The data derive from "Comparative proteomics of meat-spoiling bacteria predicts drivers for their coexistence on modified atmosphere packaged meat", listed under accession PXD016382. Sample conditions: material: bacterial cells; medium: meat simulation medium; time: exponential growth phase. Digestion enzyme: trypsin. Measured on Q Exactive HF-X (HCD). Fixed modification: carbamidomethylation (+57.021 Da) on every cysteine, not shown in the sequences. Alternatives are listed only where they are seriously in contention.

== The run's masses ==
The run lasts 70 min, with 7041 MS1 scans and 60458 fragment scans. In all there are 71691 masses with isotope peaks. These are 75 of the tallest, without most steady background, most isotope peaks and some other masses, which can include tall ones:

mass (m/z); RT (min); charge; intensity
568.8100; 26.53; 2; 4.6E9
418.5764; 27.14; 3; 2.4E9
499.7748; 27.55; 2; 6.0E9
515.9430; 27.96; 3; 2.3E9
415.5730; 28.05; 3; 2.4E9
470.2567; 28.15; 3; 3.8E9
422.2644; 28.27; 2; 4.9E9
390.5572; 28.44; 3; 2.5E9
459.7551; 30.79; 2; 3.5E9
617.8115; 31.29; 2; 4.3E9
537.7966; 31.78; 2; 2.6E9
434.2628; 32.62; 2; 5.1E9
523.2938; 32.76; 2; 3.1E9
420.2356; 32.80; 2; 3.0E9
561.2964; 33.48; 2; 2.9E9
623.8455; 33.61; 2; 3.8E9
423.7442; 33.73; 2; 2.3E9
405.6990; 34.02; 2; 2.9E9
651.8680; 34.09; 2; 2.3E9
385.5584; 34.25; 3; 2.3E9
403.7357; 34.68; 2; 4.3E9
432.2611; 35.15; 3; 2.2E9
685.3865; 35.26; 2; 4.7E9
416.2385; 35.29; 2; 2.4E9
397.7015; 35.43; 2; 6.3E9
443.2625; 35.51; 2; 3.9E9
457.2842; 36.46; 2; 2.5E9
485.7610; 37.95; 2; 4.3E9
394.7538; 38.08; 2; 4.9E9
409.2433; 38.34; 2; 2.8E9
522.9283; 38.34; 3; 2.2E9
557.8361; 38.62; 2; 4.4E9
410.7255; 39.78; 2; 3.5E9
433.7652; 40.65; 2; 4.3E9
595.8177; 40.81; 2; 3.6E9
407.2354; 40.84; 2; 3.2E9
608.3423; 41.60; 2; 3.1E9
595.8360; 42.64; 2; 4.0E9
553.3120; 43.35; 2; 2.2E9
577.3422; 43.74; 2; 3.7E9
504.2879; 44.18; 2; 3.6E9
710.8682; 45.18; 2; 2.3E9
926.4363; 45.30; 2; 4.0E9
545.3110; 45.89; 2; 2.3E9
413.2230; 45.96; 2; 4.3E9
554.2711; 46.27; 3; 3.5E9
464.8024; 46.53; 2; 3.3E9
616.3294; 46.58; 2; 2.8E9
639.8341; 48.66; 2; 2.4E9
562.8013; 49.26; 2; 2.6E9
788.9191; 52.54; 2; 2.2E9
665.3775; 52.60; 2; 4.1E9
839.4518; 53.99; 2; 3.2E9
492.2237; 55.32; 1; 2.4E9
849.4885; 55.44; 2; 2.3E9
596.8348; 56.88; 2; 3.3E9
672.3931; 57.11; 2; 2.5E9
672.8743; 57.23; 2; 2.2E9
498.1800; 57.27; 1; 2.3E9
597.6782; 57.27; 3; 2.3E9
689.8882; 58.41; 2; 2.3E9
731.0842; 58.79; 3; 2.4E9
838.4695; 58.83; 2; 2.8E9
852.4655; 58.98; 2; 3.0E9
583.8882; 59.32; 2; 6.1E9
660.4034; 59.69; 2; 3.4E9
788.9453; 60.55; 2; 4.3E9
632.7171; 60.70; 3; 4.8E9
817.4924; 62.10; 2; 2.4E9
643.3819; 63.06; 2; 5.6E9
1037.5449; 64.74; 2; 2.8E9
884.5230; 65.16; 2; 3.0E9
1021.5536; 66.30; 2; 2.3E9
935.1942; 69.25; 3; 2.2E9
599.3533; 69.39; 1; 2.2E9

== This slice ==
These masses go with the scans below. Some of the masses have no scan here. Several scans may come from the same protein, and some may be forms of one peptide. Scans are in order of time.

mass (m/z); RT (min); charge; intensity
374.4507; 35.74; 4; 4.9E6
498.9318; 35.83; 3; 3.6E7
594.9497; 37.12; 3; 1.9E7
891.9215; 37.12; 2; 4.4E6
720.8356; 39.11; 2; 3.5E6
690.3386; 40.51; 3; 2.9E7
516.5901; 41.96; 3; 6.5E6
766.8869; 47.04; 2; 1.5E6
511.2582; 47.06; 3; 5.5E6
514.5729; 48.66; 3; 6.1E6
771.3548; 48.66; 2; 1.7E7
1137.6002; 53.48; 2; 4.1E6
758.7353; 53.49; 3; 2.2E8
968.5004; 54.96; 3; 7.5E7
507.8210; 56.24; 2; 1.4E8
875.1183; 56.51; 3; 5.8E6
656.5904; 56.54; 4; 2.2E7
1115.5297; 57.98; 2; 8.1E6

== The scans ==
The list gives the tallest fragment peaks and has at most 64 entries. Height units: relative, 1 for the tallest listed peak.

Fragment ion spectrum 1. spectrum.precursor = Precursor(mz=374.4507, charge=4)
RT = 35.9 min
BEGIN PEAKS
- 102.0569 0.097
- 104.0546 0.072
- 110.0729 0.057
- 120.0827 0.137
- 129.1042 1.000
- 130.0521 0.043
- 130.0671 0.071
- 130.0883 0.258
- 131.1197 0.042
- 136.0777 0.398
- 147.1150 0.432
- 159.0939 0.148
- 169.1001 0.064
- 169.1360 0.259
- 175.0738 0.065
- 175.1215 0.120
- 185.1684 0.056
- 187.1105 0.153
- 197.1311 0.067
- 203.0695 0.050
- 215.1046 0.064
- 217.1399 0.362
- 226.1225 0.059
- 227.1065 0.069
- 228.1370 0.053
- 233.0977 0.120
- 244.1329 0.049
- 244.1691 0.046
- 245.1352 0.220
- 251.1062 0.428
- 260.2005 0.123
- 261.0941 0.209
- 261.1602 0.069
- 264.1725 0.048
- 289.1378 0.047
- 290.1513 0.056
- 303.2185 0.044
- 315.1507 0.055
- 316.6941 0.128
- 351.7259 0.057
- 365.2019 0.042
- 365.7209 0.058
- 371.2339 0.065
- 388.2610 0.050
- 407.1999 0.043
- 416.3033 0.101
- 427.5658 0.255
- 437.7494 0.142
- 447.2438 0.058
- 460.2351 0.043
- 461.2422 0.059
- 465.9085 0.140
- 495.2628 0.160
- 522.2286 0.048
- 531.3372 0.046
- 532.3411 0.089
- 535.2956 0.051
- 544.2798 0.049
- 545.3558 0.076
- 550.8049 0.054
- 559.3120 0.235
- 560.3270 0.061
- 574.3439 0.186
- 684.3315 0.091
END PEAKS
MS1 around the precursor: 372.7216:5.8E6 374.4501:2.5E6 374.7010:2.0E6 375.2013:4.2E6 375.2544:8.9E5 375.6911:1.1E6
Best match: VDYKDGDKWQLK (secure, 99%)
Assignments:
y1-H2O	129.1042
y1	147.1150
Y immonium	136.0777
y1-NH3	130.0883
y10 3+	427.5658
y9 2+	559.3120
y4	574.3439
y8 2+	495.2628
a2	187.1105
W immonium	159.0939
y7 2+	437.7494
y11 3+	465.9085
y2	260.2005
y3-NH3	371.2339
b2	215.1046
y5 2+	351.7259
y3	388.2610
int. DYKD	522.2286
int. DYK	407.1999

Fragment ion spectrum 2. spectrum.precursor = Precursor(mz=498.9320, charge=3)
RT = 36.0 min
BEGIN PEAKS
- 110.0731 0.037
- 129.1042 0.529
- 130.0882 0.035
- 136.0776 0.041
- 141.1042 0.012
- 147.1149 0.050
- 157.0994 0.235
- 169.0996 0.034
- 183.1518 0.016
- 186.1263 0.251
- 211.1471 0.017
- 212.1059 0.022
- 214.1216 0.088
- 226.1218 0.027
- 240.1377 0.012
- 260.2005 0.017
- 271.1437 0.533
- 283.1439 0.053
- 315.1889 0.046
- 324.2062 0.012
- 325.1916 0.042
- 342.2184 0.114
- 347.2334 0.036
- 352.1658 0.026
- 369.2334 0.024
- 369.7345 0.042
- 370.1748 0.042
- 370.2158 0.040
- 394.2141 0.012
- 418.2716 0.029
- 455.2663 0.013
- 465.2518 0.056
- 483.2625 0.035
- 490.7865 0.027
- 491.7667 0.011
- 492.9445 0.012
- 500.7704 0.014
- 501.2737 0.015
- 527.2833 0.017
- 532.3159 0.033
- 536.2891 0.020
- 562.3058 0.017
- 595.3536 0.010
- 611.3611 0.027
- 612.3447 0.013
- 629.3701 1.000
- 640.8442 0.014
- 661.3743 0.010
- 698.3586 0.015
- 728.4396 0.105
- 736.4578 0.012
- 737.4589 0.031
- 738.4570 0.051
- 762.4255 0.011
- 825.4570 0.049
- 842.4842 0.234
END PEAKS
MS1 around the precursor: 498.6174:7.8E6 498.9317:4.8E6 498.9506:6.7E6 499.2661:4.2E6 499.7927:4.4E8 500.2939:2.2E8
Best match: VDYKDGDKWQLK (probable, 90%)
Assignments:
y1	147.1149
Y immonium	136.0776
y1-NH3	130.0882
y2	260.2005
y11 2+	698.3586
y10 2+	640.8442

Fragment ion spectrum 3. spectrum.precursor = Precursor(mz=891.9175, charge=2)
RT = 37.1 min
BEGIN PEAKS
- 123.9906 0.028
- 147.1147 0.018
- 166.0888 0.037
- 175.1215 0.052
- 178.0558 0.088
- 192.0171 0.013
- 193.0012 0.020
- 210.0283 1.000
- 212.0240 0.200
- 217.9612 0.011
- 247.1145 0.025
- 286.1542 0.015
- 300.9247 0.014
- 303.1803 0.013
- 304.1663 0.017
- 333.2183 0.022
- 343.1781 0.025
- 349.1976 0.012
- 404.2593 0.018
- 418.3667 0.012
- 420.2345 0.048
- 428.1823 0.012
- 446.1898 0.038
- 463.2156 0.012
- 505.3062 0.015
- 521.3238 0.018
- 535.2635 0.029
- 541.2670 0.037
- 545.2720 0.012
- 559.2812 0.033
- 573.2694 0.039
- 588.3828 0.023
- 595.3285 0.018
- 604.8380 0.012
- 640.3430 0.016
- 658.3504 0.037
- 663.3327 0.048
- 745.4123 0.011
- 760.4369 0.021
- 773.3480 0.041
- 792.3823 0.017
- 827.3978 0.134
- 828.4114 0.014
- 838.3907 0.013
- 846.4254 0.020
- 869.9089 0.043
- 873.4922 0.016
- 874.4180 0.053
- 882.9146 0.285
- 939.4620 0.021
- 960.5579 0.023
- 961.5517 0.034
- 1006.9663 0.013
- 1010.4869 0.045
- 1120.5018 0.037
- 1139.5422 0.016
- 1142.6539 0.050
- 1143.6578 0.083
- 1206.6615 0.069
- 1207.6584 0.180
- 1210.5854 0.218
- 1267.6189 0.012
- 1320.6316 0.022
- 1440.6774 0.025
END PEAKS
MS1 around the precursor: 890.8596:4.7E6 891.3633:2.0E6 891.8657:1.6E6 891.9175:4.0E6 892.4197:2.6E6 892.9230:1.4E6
Best match: EGRTEAEAFETVCQR (secure, 99%)
Assignments:
prec-H2O 2+	882.9146
y10	1210.5854
y14 2+	827.3978
y1	175.1215
y5	663.3327
y8	1010.4869
b7	773.3480
b5	573.2694
y3-NH3	446.1898
b10	1120.5018
b3	343.1781
y12	1440.6774
b12	1320.6316
y7	939.4620
y6	792.3823
y9	1139.5422
y2-NH3	286.1542
y2	303.1803
y3	463.2156
a5	545.2720

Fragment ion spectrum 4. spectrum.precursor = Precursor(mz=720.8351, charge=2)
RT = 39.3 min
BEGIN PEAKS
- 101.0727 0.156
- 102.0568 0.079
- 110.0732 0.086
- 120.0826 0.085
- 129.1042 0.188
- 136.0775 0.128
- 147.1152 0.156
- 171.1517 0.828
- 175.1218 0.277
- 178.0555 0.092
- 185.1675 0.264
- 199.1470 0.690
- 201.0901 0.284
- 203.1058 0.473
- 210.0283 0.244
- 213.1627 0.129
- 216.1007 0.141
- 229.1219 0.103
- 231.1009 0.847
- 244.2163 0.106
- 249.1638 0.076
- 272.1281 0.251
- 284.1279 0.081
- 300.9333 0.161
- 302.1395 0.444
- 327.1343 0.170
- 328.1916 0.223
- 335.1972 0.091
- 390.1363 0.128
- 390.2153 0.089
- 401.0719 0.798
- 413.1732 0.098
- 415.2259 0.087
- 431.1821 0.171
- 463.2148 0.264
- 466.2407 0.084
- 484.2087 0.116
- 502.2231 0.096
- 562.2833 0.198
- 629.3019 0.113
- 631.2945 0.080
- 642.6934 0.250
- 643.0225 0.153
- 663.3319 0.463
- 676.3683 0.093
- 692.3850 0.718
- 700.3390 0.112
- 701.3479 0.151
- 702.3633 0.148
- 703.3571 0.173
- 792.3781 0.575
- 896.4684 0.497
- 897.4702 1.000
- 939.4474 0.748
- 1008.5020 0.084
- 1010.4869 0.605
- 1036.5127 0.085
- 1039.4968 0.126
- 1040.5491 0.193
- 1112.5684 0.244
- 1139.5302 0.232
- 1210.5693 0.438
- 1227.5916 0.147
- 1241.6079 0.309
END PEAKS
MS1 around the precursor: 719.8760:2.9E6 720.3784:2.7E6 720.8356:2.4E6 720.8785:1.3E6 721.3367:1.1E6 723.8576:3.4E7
Relative to scan 3, this peptide measures about 342.16 Da lighter. The peaks in common include that scan's y1, y3, y5, y6, y7, y8, y9 and y10. Moved by the same mass: scan 3's b5 to 231.1009 (b2 here), b7 to 431.1821 (b4 here).
Best match: TEAEAFETVCQR (secure, 99%)
Assignments:
b2	231.1009
y7	939.4474
y8	1010.4869
y6	792.3781
a2	203.1058
y5	663.3319
b3	302.1395
y10	1210.5693
y1	175.1218
y3	463.2148
int. AEA	272.1281
y9	1139.5302
y4	562.2833
b4	431.1821
Q immonium	101.0727
b5-H2O	484.2087
b4-H2O	413.1732
b5	502.2231
F immonium	120.0826
b3-H2O	284.1279
E immonium	102.0568
Apparently also in the isolation window: VVESQPVAYMSTK/2 at m/z 719.88, with y1 147.1152, b2 199.1470, b3 328.1916, y3 335.1972, b4 415.2259, y4 466.2407, y5 629.3019, y6 700.3390, y8 896.4684

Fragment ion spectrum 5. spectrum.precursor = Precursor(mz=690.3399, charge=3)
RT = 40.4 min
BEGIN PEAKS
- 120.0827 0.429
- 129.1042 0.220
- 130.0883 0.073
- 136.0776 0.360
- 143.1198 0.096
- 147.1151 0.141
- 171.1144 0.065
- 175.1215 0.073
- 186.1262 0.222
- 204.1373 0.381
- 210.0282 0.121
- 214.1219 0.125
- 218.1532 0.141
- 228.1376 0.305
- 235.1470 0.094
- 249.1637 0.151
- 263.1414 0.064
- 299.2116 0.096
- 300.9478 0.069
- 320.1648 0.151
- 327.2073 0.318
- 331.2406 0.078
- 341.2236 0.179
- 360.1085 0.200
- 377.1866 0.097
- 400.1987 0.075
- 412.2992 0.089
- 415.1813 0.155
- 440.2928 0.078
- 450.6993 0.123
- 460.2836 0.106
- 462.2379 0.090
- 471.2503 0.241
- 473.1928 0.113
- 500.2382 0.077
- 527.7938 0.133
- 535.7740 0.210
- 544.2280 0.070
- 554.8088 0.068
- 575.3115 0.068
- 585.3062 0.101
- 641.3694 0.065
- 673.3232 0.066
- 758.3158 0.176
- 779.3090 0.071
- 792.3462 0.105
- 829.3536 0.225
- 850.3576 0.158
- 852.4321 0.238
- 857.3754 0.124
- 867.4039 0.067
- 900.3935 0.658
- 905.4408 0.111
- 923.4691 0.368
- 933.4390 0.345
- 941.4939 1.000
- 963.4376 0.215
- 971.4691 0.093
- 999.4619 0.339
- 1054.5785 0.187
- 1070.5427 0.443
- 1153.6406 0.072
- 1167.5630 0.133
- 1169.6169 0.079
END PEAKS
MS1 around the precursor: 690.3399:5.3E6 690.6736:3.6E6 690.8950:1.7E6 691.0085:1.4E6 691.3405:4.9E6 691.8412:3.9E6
Best match: RQDQDDAAVFAYDRVDGK (secure, 99%)
Assignments:
b8	900.3935
y9	1070.5427
F immonium	120.0827
y2	204.1373
y8	923.4691
Y immonium	136.0776
b16 2+	933.4390
b9	999.4619
y7	852.4321
b7	829.3536
y2-H2O	186.1262
y1-H2O	129.1042
y9 2+	535.7740
b6	758.3158
b7 2+	415.1813
y1	147.1151
b8 2+	450.6993
y10 2+	585.3062
int. AV-CO	143.1198
a9	971.4691
y8 2+	462.2379
y10	1169.6169
b9 2+	500.2382
b3	400.1987
y1-NH3	130.0883
b15-NH3 2+	867.4039
int. AV	171.1144

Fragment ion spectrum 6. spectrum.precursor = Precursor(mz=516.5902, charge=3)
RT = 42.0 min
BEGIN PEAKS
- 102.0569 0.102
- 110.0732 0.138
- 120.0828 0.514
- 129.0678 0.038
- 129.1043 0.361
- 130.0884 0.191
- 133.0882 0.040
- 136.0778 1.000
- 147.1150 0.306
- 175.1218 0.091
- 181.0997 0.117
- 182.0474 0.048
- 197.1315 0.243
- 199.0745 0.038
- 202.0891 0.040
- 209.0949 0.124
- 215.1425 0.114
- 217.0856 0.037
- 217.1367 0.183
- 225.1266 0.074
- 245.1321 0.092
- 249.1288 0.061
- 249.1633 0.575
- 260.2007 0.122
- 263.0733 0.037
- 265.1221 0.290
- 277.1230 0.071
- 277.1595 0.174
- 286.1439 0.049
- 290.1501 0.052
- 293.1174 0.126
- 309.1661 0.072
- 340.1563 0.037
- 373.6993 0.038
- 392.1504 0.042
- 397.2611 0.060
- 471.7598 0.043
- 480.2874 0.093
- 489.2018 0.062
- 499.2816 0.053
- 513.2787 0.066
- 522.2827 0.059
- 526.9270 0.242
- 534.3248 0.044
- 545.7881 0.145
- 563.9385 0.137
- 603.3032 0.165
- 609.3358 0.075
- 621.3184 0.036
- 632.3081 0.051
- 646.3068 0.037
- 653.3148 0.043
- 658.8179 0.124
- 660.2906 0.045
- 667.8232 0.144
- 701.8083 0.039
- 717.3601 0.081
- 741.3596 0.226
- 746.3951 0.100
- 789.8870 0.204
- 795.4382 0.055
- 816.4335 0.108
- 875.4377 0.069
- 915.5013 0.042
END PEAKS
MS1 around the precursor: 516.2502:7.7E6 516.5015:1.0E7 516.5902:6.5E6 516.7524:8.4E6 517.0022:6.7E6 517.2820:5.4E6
Best match: ELDM(ox)TFNFHHLK (secure, 99%)
Assignments:
F immonium	120.0828
y1-H2O	129.1043
y1	147.1150
y1-NH3	130.0884
H immonium	110.0732
y2	260.2007
a2	215.1425
a1	102.0569
b2-H2O	225.1266
y8-H2O 2+	513.2787
y3	397.2611
y8 2+	522.2827
y6	795.4382
y4	534.3248
y7 2+	471.7598
y10 2+	653.3148
b3-H2O	340.1563
y10-CH4SO 2+	621.3184

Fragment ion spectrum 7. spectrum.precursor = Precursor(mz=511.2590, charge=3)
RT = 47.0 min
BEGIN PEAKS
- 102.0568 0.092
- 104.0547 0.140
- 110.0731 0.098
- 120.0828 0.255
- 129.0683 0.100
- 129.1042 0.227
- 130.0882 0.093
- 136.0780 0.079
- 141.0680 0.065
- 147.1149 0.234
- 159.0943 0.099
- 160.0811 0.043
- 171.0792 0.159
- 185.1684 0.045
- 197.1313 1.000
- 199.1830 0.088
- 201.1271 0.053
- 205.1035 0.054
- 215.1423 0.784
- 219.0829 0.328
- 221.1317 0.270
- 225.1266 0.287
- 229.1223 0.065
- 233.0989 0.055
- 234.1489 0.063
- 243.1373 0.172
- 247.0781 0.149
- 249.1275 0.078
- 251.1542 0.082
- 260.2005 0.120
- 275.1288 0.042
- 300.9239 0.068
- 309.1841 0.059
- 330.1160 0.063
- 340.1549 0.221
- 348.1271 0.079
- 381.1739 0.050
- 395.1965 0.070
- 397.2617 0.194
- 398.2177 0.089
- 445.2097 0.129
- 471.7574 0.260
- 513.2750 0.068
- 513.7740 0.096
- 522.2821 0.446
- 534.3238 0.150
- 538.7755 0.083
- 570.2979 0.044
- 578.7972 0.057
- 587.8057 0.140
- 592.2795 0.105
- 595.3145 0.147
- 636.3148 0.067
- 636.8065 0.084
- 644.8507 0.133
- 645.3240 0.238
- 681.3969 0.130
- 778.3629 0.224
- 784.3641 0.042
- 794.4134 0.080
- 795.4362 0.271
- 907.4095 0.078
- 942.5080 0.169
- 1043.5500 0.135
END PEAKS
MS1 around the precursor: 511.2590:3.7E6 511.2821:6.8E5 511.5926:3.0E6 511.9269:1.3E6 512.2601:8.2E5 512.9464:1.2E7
Relative to scan 6, the neutral mass is about 15.99 Da lighter. Shared peaks include that scan's y1, y2, y3, y4, y6, y7 2+ and y8 2+. Moved by the same mass, divided by the ion's charge: scan 6's y10 2+ to 645.3240.
Best match: ELDMTFNFHHLK (secure, 99%)
Assignments:
a2	215.1423
y8 2+	522.2821
int. DM-CO	219.0829
b2-H2O	225.1266
y6	795.4362
int. TF-CO	221.1317
y7 2+	471.7574
F immonium	120.0828
y10 2+	645.3240
y1	147.1149
y1-H2O	129.1042
b3-H2O	340.1549
y3	397.2617
b2	243.1373
y7	942.5080
y4	534.3238
int. DM	247.0781
y9 2+	587.8057
M immonium	104.0547
y8	1043.5500
y5	681.3969
y2	260.2005
H immonium	110.0731
y8-NH3 2+	513.7740
y1-NH3	130.0882
a1	102.0568
y6 2+	398.2177
y10-NH3 2+	636.8065
int. HL	251.1542
int. DMT	348.1271
int. TF	249.1275
y8-H2O 2+	513.2750
y10-H2O 2+	636.3148
int. LD	229.1223
int. DMT-H2O	330.1160
y9-H2O 2+	578.7972
int. MT	233.0989
int. MT-CO	205.1035
int. LD-CO	201.1271
int. HH	275.1288

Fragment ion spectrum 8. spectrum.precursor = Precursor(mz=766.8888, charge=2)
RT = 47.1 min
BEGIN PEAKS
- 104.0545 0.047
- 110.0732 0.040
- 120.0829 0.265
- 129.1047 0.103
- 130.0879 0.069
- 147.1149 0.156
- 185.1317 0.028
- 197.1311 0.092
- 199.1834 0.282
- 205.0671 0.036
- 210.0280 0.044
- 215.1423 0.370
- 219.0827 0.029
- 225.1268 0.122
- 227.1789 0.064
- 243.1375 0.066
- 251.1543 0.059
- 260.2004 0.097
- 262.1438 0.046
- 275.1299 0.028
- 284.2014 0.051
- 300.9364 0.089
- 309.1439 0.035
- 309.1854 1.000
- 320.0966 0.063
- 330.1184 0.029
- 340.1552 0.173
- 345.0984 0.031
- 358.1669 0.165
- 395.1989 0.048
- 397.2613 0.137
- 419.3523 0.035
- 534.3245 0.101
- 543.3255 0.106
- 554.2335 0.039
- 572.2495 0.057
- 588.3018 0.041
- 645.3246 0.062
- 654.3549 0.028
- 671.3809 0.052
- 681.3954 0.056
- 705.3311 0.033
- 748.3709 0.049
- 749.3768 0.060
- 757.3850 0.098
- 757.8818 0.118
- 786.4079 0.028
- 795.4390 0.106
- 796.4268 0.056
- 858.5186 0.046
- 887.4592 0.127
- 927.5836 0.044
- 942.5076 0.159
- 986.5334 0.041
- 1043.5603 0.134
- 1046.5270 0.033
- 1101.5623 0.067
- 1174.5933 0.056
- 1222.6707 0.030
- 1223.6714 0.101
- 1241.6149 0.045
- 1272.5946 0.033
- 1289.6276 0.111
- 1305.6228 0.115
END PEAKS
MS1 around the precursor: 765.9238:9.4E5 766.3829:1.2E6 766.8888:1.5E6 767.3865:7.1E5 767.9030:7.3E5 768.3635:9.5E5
Best match: ELDMTFNFHHLK with an M+1 precursor (secure, 99%)
Assignments:
a2	215.1423
F immonium	120.0829
b3-H2O	340.1552
b3	358.1669
y7	942.5076
y1	147.1149
y3	397.2613
y8	1043.5603
b2-H2O	225.1268
y10	1289.6276
y6	795.4390
y1-H2O	129.1047
y4	534.3245
y2	260.2004
y1-NH3	130.0879
b2	243.1375
int. HL	251.1543
b5-H2O	572.2495
y9	1174.5933
y5	681.3954
M immonium	104.0545
H immonium	110.0732
y10-NH3	1272.5946
int. HH	275.1299

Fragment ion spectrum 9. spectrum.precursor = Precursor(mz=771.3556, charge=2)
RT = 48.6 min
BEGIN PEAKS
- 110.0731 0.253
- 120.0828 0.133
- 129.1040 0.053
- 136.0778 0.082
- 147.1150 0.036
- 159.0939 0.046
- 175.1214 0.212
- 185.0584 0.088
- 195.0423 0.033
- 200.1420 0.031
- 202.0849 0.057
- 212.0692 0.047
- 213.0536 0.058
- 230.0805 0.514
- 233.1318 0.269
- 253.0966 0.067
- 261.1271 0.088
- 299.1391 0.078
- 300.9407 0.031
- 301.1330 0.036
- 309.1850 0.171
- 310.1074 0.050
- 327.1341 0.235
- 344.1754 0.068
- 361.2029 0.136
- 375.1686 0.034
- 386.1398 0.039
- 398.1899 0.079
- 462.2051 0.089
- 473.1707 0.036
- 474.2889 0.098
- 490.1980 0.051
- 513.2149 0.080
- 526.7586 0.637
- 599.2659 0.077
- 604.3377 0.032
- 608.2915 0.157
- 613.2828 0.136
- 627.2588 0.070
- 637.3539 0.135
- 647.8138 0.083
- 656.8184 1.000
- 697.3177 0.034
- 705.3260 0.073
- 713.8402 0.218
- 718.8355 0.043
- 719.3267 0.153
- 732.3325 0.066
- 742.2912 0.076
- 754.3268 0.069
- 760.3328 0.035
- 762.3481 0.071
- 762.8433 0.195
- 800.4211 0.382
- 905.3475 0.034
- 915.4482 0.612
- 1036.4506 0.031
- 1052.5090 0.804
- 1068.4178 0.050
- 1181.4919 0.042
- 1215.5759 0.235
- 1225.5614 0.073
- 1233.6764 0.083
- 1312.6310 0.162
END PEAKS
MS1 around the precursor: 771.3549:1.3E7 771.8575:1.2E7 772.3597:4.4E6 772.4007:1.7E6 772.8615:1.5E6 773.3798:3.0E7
Best match: DNPYHDYYIWR (secure, 99%)
Assignments:
y9 2+	656.8184
y7	1052.5090
y7 2+	526.7586
y6	915.4482
b2	230.0805
y5	800.4211
int. PY-CO	233.1318
H immonium	110.0731
b3	327.1341
y8	1215.5759
y10 2+	713.8402
y1	175.1214
prec-NH3 2+	762.8433
y9	1312.6310
y8 2+	608.2915
y2	361.2029
y4	637.3539
y3	474.2889
a4	462.2051
int. PY	261.1271
y9-H2O 2+	647.8138
Y immonium	136.0778
int. PYHD	513.2149
int. PYH	398.1899
a3	299.1391
a5	599.2659
b6	742.2912
y10-NH3 2+	705.3260
prec-H2O 2+	762.3481
b5	627.2588
y2-NH3	344.1754
int. HD	253.0966
b2-NH3	213.0536
a2	202.0849
b4	490.1980
b8	1068.4178
b3-NH3	310.1074
b2-H2O	212.0692
W immonium	159.0939
b4-NH3	473.1707
int. YH	301.1330
int. NPY	375.1686
b7	905.3475

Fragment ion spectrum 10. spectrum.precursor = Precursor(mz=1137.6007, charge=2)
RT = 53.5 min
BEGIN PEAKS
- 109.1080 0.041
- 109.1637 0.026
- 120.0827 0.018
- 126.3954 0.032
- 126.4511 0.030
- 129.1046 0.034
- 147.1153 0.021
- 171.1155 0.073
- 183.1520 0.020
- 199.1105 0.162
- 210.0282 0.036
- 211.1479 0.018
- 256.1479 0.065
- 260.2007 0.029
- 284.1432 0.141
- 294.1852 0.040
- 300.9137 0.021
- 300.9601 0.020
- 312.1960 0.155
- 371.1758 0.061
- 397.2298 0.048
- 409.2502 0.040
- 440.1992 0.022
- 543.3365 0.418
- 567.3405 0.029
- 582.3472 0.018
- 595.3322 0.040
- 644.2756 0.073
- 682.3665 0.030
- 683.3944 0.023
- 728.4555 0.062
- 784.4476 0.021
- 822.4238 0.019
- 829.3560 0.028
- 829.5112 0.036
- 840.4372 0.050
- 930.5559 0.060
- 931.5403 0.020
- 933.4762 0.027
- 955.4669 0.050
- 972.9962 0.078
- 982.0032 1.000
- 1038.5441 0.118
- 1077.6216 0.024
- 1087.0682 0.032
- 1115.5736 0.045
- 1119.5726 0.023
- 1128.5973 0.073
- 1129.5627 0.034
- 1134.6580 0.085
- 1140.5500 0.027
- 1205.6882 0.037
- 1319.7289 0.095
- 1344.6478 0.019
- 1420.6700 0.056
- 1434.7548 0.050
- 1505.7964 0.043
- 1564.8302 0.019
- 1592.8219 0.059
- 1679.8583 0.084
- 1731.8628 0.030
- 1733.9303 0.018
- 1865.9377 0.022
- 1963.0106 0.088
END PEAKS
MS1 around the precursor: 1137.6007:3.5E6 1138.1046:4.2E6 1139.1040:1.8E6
Best match: TPIPWSSADNAGFTTGKPWLK (secure, 99%)
Assignments:
y18 2+	982.0032
y4	543.3365
b2	199.1105
b3	312.1960
int. PW	284.1432
y19 2+	1038.5441
y12	1319.7289
y18	1963.0106
y16	1679.8583
y18-H2O 2+	972.9962
a2	171.1155
int. PWSSAD	644.2756
prec-H2O 2+	1128.5973
int. PW-CO	256.1479
y6	728.4555
int. PWS	371.1758
y8	930.5559
y15	1592.8219
y13	1434.7548
b9	955.4669
b8	840.4372
int. IPW	397.2298
y14	1505.7964
b3-H2O	294.1852
b4	409.2502
b5	595.3322
y11	1205.6882
y7	829.5112
y1-H2O	129.1046
y20 2+	1087.0682
b6	682.3665
b17	1731.8628
y2	260.2007
a5	567.3405
y17 2+	933.4762
b11	1140.5500
y9	1077.6216
y17	1865.9377
y1	147.1153
int. PI-CO	183.1520
b13	1344.6478
b8-H2O	822.4238
F immonium	120.0827
int. PI	211.1479

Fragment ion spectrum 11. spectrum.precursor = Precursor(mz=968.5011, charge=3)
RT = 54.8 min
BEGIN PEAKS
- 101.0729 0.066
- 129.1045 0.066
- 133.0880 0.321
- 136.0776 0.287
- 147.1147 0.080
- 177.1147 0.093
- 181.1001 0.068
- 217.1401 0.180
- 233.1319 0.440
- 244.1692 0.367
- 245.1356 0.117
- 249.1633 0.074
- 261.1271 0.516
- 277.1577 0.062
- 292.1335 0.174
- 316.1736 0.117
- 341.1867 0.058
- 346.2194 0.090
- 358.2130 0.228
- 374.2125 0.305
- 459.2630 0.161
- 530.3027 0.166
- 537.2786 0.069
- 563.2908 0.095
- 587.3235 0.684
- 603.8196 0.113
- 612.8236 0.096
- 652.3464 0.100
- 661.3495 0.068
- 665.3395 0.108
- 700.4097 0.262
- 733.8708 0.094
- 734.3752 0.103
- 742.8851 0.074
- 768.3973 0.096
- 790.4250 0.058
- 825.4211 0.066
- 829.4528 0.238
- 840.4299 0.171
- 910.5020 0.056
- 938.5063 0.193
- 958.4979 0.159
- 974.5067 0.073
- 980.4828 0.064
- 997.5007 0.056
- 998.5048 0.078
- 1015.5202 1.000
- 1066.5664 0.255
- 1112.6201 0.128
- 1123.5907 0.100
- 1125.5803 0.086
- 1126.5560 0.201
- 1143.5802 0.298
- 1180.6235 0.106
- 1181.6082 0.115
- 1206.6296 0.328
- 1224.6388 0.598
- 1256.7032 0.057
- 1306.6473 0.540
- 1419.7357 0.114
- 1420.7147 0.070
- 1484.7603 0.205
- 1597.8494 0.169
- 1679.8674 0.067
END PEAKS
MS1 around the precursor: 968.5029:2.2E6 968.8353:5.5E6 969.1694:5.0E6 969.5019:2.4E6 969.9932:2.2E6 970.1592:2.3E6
Best match: MLALAMHGLQGTPYIYQGEEIGATNPK (secure, 99%)
Assignments:
y10	1015.5202
y6	587.3235
b12	1224.6388
y12	1306.6473
int. PY	261.1271
int. PY-CO	233.1319
y2	244.1692
b12-H2O	1206.6296
int. PYI	374.2125
y11	1143.5802
Y immonium	136.0776
y7	700.4097
b10	1066.5664
y8	829.4528
y3	358.2130
b14	1484.7603
y11-NH3	1126.5560
b9	938.5063
a2	217.1401
int. YQ	292.1335
y15 2+	840.4299
b15	1597.8494
y5	530.3027
y4	459.2630
y9	958.4979
b3	316.1736
b2	245.1356
y13	1419.7357
b12-H2O 2+	603.8196
int. PYIYQ	665.3395
b14-NH3 2+	734.3752
b13-H2O 2+	652.3464
b11	1123.5907
b12 2+	612.8236
b7	768.3973
y11-H2O 2+	563.2908
y1	147.1147
b14 2+	742.8851
int. YI-CO	249.1633
int. PYIY	537.2786
b13 2+	661.3495
b8	825.4211
Q immonium	101.0729
y1-H2O	129.1045
int. YI	277.1577
y3-NH3	341.1867
b15-H2O 2+	790.4250
y10-H2O	997.5007

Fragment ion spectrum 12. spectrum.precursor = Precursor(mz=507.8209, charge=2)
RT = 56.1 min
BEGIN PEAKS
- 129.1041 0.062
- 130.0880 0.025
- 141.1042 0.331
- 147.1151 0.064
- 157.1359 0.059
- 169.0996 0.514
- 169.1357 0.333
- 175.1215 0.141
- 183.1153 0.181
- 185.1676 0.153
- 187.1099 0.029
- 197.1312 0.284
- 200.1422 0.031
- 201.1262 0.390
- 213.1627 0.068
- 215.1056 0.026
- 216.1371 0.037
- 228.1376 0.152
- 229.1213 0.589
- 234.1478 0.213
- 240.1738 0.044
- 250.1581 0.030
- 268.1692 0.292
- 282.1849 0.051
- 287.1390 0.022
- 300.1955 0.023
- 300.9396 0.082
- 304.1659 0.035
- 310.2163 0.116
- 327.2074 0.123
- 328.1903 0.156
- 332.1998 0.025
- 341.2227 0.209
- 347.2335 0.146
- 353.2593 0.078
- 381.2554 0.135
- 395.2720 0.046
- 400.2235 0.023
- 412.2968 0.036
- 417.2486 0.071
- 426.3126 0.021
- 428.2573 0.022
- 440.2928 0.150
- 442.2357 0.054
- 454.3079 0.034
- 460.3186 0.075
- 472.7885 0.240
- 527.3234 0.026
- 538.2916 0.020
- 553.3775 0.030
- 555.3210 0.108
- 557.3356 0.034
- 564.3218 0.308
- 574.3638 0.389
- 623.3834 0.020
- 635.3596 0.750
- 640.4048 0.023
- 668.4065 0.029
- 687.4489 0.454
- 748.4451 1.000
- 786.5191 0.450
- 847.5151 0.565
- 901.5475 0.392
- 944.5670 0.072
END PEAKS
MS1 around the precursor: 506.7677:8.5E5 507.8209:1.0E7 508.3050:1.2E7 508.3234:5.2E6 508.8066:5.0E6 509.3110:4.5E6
Best match: LDVINLISK (secure, 99%)
Assignments:
b2	229.1213
y6	687.4489
y7	786.5191
y8	901.5475
a2	201.1262
y5	574.3638
y2	234.1478
int. INL	341.2227
b3	328.1903
int. VINL	440.2928
y3	347.2335
int. VIN	327.2074
b5	555.3210
y4	460.3186
y1	147.1151
y1-H2O	129.1041
int. DVIN	442.2357
y2-H2O	216.1371
y5-NH3	557.3356
int. INLI	454.3079
b6	668.4065
a5	527.3234
y1-NH3	130.0880
a3	300.1955
int. NLIS	428.2573
b5-NH3	538.2916
Apparently also in the isolation window: APVLAFLER/2 at m/z 508.31, with b2 169.0996, y1 175.1215, b3 268.1692, y2 304.1659, b4 381.2554, y3 417.2486, y4 564.3218, y5 635.3596, y6 748.4451, y7 847.5151, y8 944.5670

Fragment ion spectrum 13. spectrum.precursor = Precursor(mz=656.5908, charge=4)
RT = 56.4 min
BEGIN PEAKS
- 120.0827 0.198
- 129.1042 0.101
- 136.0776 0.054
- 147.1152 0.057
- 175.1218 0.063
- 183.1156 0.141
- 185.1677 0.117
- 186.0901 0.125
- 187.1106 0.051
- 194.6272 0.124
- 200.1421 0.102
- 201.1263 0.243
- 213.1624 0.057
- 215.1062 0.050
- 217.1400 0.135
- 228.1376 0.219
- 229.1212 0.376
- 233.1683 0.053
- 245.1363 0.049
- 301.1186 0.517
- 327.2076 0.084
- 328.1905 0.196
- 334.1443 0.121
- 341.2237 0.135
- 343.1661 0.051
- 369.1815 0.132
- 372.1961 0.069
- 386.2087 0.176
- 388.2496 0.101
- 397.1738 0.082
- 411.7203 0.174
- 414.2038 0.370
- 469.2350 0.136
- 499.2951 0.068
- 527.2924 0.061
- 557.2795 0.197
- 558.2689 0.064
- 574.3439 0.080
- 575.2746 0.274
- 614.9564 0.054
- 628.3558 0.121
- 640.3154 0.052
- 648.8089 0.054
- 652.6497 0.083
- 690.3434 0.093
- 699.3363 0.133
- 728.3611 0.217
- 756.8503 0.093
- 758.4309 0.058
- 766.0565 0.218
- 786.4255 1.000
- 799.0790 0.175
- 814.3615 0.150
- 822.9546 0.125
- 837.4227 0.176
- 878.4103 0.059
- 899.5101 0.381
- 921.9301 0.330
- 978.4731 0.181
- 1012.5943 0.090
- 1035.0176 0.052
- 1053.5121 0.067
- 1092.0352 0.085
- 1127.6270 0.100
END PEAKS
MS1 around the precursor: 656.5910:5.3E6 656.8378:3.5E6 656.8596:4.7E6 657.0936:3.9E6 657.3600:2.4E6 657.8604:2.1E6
Best match: LDVINLISKDDTFPDDYVGDGRR (secure, 99%)
Assignments:
b14 2+	786.4255
b2	229.1212
y16 2+	921.9301
y10 2+	575.2746
a2	201.1263
int. IN	228.1376
y20 3+	766.0565
y19 3+	728.3611
F immonium	120.0827
b3	328.1905
y17 2+	978.4731
y22 3+	837.4227
y21 3+	799.0790
y7 2+	411.7203
y14 2+	814.3615
y8 2+	469.2350
int. INL	341.2237
y12 2+	699.3363
y3 2+	194.6272
int. VI-CO	185.1677
int. IN-CO	200.1421
y3	388.2496
y13 2+	756.8503
y18 3+	690.3434
y19 2+	1092.0352
int. VIN	327.2076
y17 3+	652.6497
y1	175.1218
y15 2+	878.4103
int. VI	213.1624
y11 2+	648.8089
y16 3+	614.9564
Y immonium	136.0776
y18 2+	1035.0176
int. DV-CO	187.1106
int. DV	215.1062
Apparently also in the isolation window: ANDIIPDWLQK/2 at m/z 656.86, with y1 147.1152, b2 186.0901, b3 301.1186, b4 414.2038, b5 527.2924, y4 574.3439, y7 899.5101, y8 1012.5943, y9 1127.6270

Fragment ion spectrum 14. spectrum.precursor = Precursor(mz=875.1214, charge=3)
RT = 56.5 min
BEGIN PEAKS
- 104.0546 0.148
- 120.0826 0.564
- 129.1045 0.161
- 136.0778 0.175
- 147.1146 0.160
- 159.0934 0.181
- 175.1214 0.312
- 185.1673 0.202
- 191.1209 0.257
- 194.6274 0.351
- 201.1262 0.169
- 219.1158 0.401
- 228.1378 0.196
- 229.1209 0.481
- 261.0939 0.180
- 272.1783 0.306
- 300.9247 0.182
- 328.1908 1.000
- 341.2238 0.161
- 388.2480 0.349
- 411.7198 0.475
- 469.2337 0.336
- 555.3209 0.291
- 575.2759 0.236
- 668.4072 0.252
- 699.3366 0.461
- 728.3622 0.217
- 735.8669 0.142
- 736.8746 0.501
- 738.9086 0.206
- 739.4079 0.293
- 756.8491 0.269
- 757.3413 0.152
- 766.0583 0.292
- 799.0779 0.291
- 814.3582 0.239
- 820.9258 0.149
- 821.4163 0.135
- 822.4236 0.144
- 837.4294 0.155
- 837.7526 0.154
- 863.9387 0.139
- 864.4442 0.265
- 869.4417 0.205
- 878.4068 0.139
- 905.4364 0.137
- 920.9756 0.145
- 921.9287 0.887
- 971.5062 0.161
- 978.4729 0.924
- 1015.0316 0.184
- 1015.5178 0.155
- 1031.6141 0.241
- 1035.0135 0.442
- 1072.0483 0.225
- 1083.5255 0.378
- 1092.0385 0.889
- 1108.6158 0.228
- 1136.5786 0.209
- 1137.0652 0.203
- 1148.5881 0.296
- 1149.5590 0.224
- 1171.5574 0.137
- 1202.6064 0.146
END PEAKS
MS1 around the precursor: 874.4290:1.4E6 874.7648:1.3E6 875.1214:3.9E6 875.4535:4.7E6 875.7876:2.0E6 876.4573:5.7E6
Same neutral mass as scan 13, in a different charge state and at about the same time. The peaks in common include that scan's y14 2+, y15 2+, y16 2+, y17 2+, y18 2+, y19 2+, y20 3+ and y21 3+.
Best match: LDVINLISKDDTFPDDYVGDGRR (secure, 99%)
Assignments:
b3	328.1908
y17 2+	978.4729
y19 2+	1092.0385
y16 2+	921.9287
F immonium	120.0826
b2	229.1209
y7 2+	411.7198
y12 2+	699.3366
y18 2+	1035.0135
y19-NH3 2+	1083.5255
y3 2+	194.6274
y3	388.2480
y8 2+	469.2337
y1	175.1214
y20 2+	1148.5881
y20 3+	766.0583
y21 3+	799.0779
b5	555.3209
y13 2+	756.8491
b6	668.4072
y14 2+	814.3582
y10 2+	575.2759
prec-NH3 3+	869.4417
int. IN	228.1378
Y immonium	136.0778
a2	201.1262
int. INL	341.2238
y15 2+	878.4068

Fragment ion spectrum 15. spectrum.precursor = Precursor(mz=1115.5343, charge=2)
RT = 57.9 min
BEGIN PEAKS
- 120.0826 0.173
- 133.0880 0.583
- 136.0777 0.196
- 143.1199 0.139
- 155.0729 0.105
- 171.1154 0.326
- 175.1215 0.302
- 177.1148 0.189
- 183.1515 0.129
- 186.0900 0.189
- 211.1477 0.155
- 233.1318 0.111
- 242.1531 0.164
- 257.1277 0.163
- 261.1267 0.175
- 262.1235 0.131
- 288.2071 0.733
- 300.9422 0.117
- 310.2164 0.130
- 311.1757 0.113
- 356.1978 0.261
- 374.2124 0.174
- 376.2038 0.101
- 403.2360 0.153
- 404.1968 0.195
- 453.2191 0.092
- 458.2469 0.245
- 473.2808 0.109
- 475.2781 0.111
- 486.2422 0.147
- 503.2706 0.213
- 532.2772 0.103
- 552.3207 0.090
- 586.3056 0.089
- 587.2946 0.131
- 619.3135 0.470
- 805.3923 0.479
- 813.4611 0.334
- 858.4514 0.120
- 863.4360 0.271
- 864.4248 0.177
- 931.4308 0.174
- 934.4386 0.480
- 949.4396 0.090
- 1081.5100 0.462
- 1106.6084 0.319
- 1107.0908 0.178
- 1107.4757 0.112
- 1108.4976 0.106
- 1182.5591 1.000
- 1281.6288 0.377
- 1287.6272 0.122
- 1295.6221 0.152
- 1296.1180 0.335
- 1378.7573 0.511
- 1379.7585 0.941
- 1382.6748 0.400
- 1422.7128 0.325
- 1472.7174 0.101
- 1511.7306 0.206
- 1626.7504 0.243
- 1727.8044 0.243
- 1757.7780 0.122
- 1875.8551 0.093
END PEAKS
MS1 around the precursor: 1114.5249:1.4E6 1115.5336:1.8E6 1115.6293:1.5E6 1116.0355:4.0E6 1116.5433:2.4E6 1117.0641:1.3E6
Best match: VAANFTDETVTFEWSEDIR (secure, 99%)
Assignments:
y9	1182.5591
y2	288.2071
y7	934.4386
y6	805.3923
y5	619.3135
y8	1081.5100
y11	1382.6748
y10	1281.6288
b2	171.1154
y1	175.1215
b4	356.1978
y14	1727.8044
y13	1626.7504
b5	503.2706
y12	1511.7306
int. AANF	404.1968
int. AN	186.0900
b9-H2O	931.4308
F immonium	120.0826
b3	242.1531
int. AAN	257.1277
y3	403.2360
b5-NH3	486.2422
a2	143.1199
int. NF	262.1235
b6-NH3	587.2946
y4	532.2772
b9	949.4396
b6-H2O	586.3056

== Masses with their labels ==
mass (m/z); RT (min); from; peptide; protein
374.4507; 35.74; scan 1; VDYKDGDKWQLK; treC
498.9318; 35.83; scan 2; VDYKDGDKWQLK; treC
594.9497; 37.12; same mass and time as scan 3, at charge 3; EGRTEAEAFETVCQR; treC
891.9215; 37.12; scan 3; EGRTEAEAFETVCQR; treC
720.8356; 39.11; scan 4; TEAEAFETVCQR; treC
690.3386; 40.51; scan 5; RQDQDDAAVFAYDRVDGK; treC
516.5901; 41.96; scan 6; ELDM(ox)TFNFHHLK; treC
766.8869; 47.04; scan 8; ELDMTFNFHHLK with an M+1 precursor; treC
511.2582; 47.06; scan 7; ELDMTFNFHHLK; treC
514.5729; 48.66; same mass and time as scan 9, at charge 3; DNPYHDYYIWR; treC
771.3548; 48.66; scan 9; DNPYHDYYIWR; treC
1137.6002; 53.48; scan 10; TPIPWSSADNAGFTTGKPWLK; treC
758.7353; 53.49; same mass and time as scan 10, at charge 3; TPIPWSSADNAGFTTGKPWLK; treC
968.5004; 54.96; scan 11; MLALAMHGLQGTPYIYQGEEIGATNPK; treC
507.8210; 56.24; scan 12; LDVINLISK; treC
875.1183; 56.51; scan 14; LDVINLISKDDTFPDDYVGDGRR; treC
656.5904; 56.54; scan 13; LDVINLISKDDTFPDDYVGDGRR; treC
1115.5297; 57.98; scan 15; VAANFTDETVTFEWSEDIR; treC

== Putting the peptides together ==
- Scans 1, 2, 3, 4, 5, 6, 7, 8, 9, 10, 11, 12, 13, 14 and 15: 11 peptides of Alpha,alpha-phosphotrehalase (treC, A0A1D2LT62). These scans cover residues 119-129, 198-220, 269-292, 347-373, 395-409, 416-436, 480-497 and 502-520 of its 556 residues.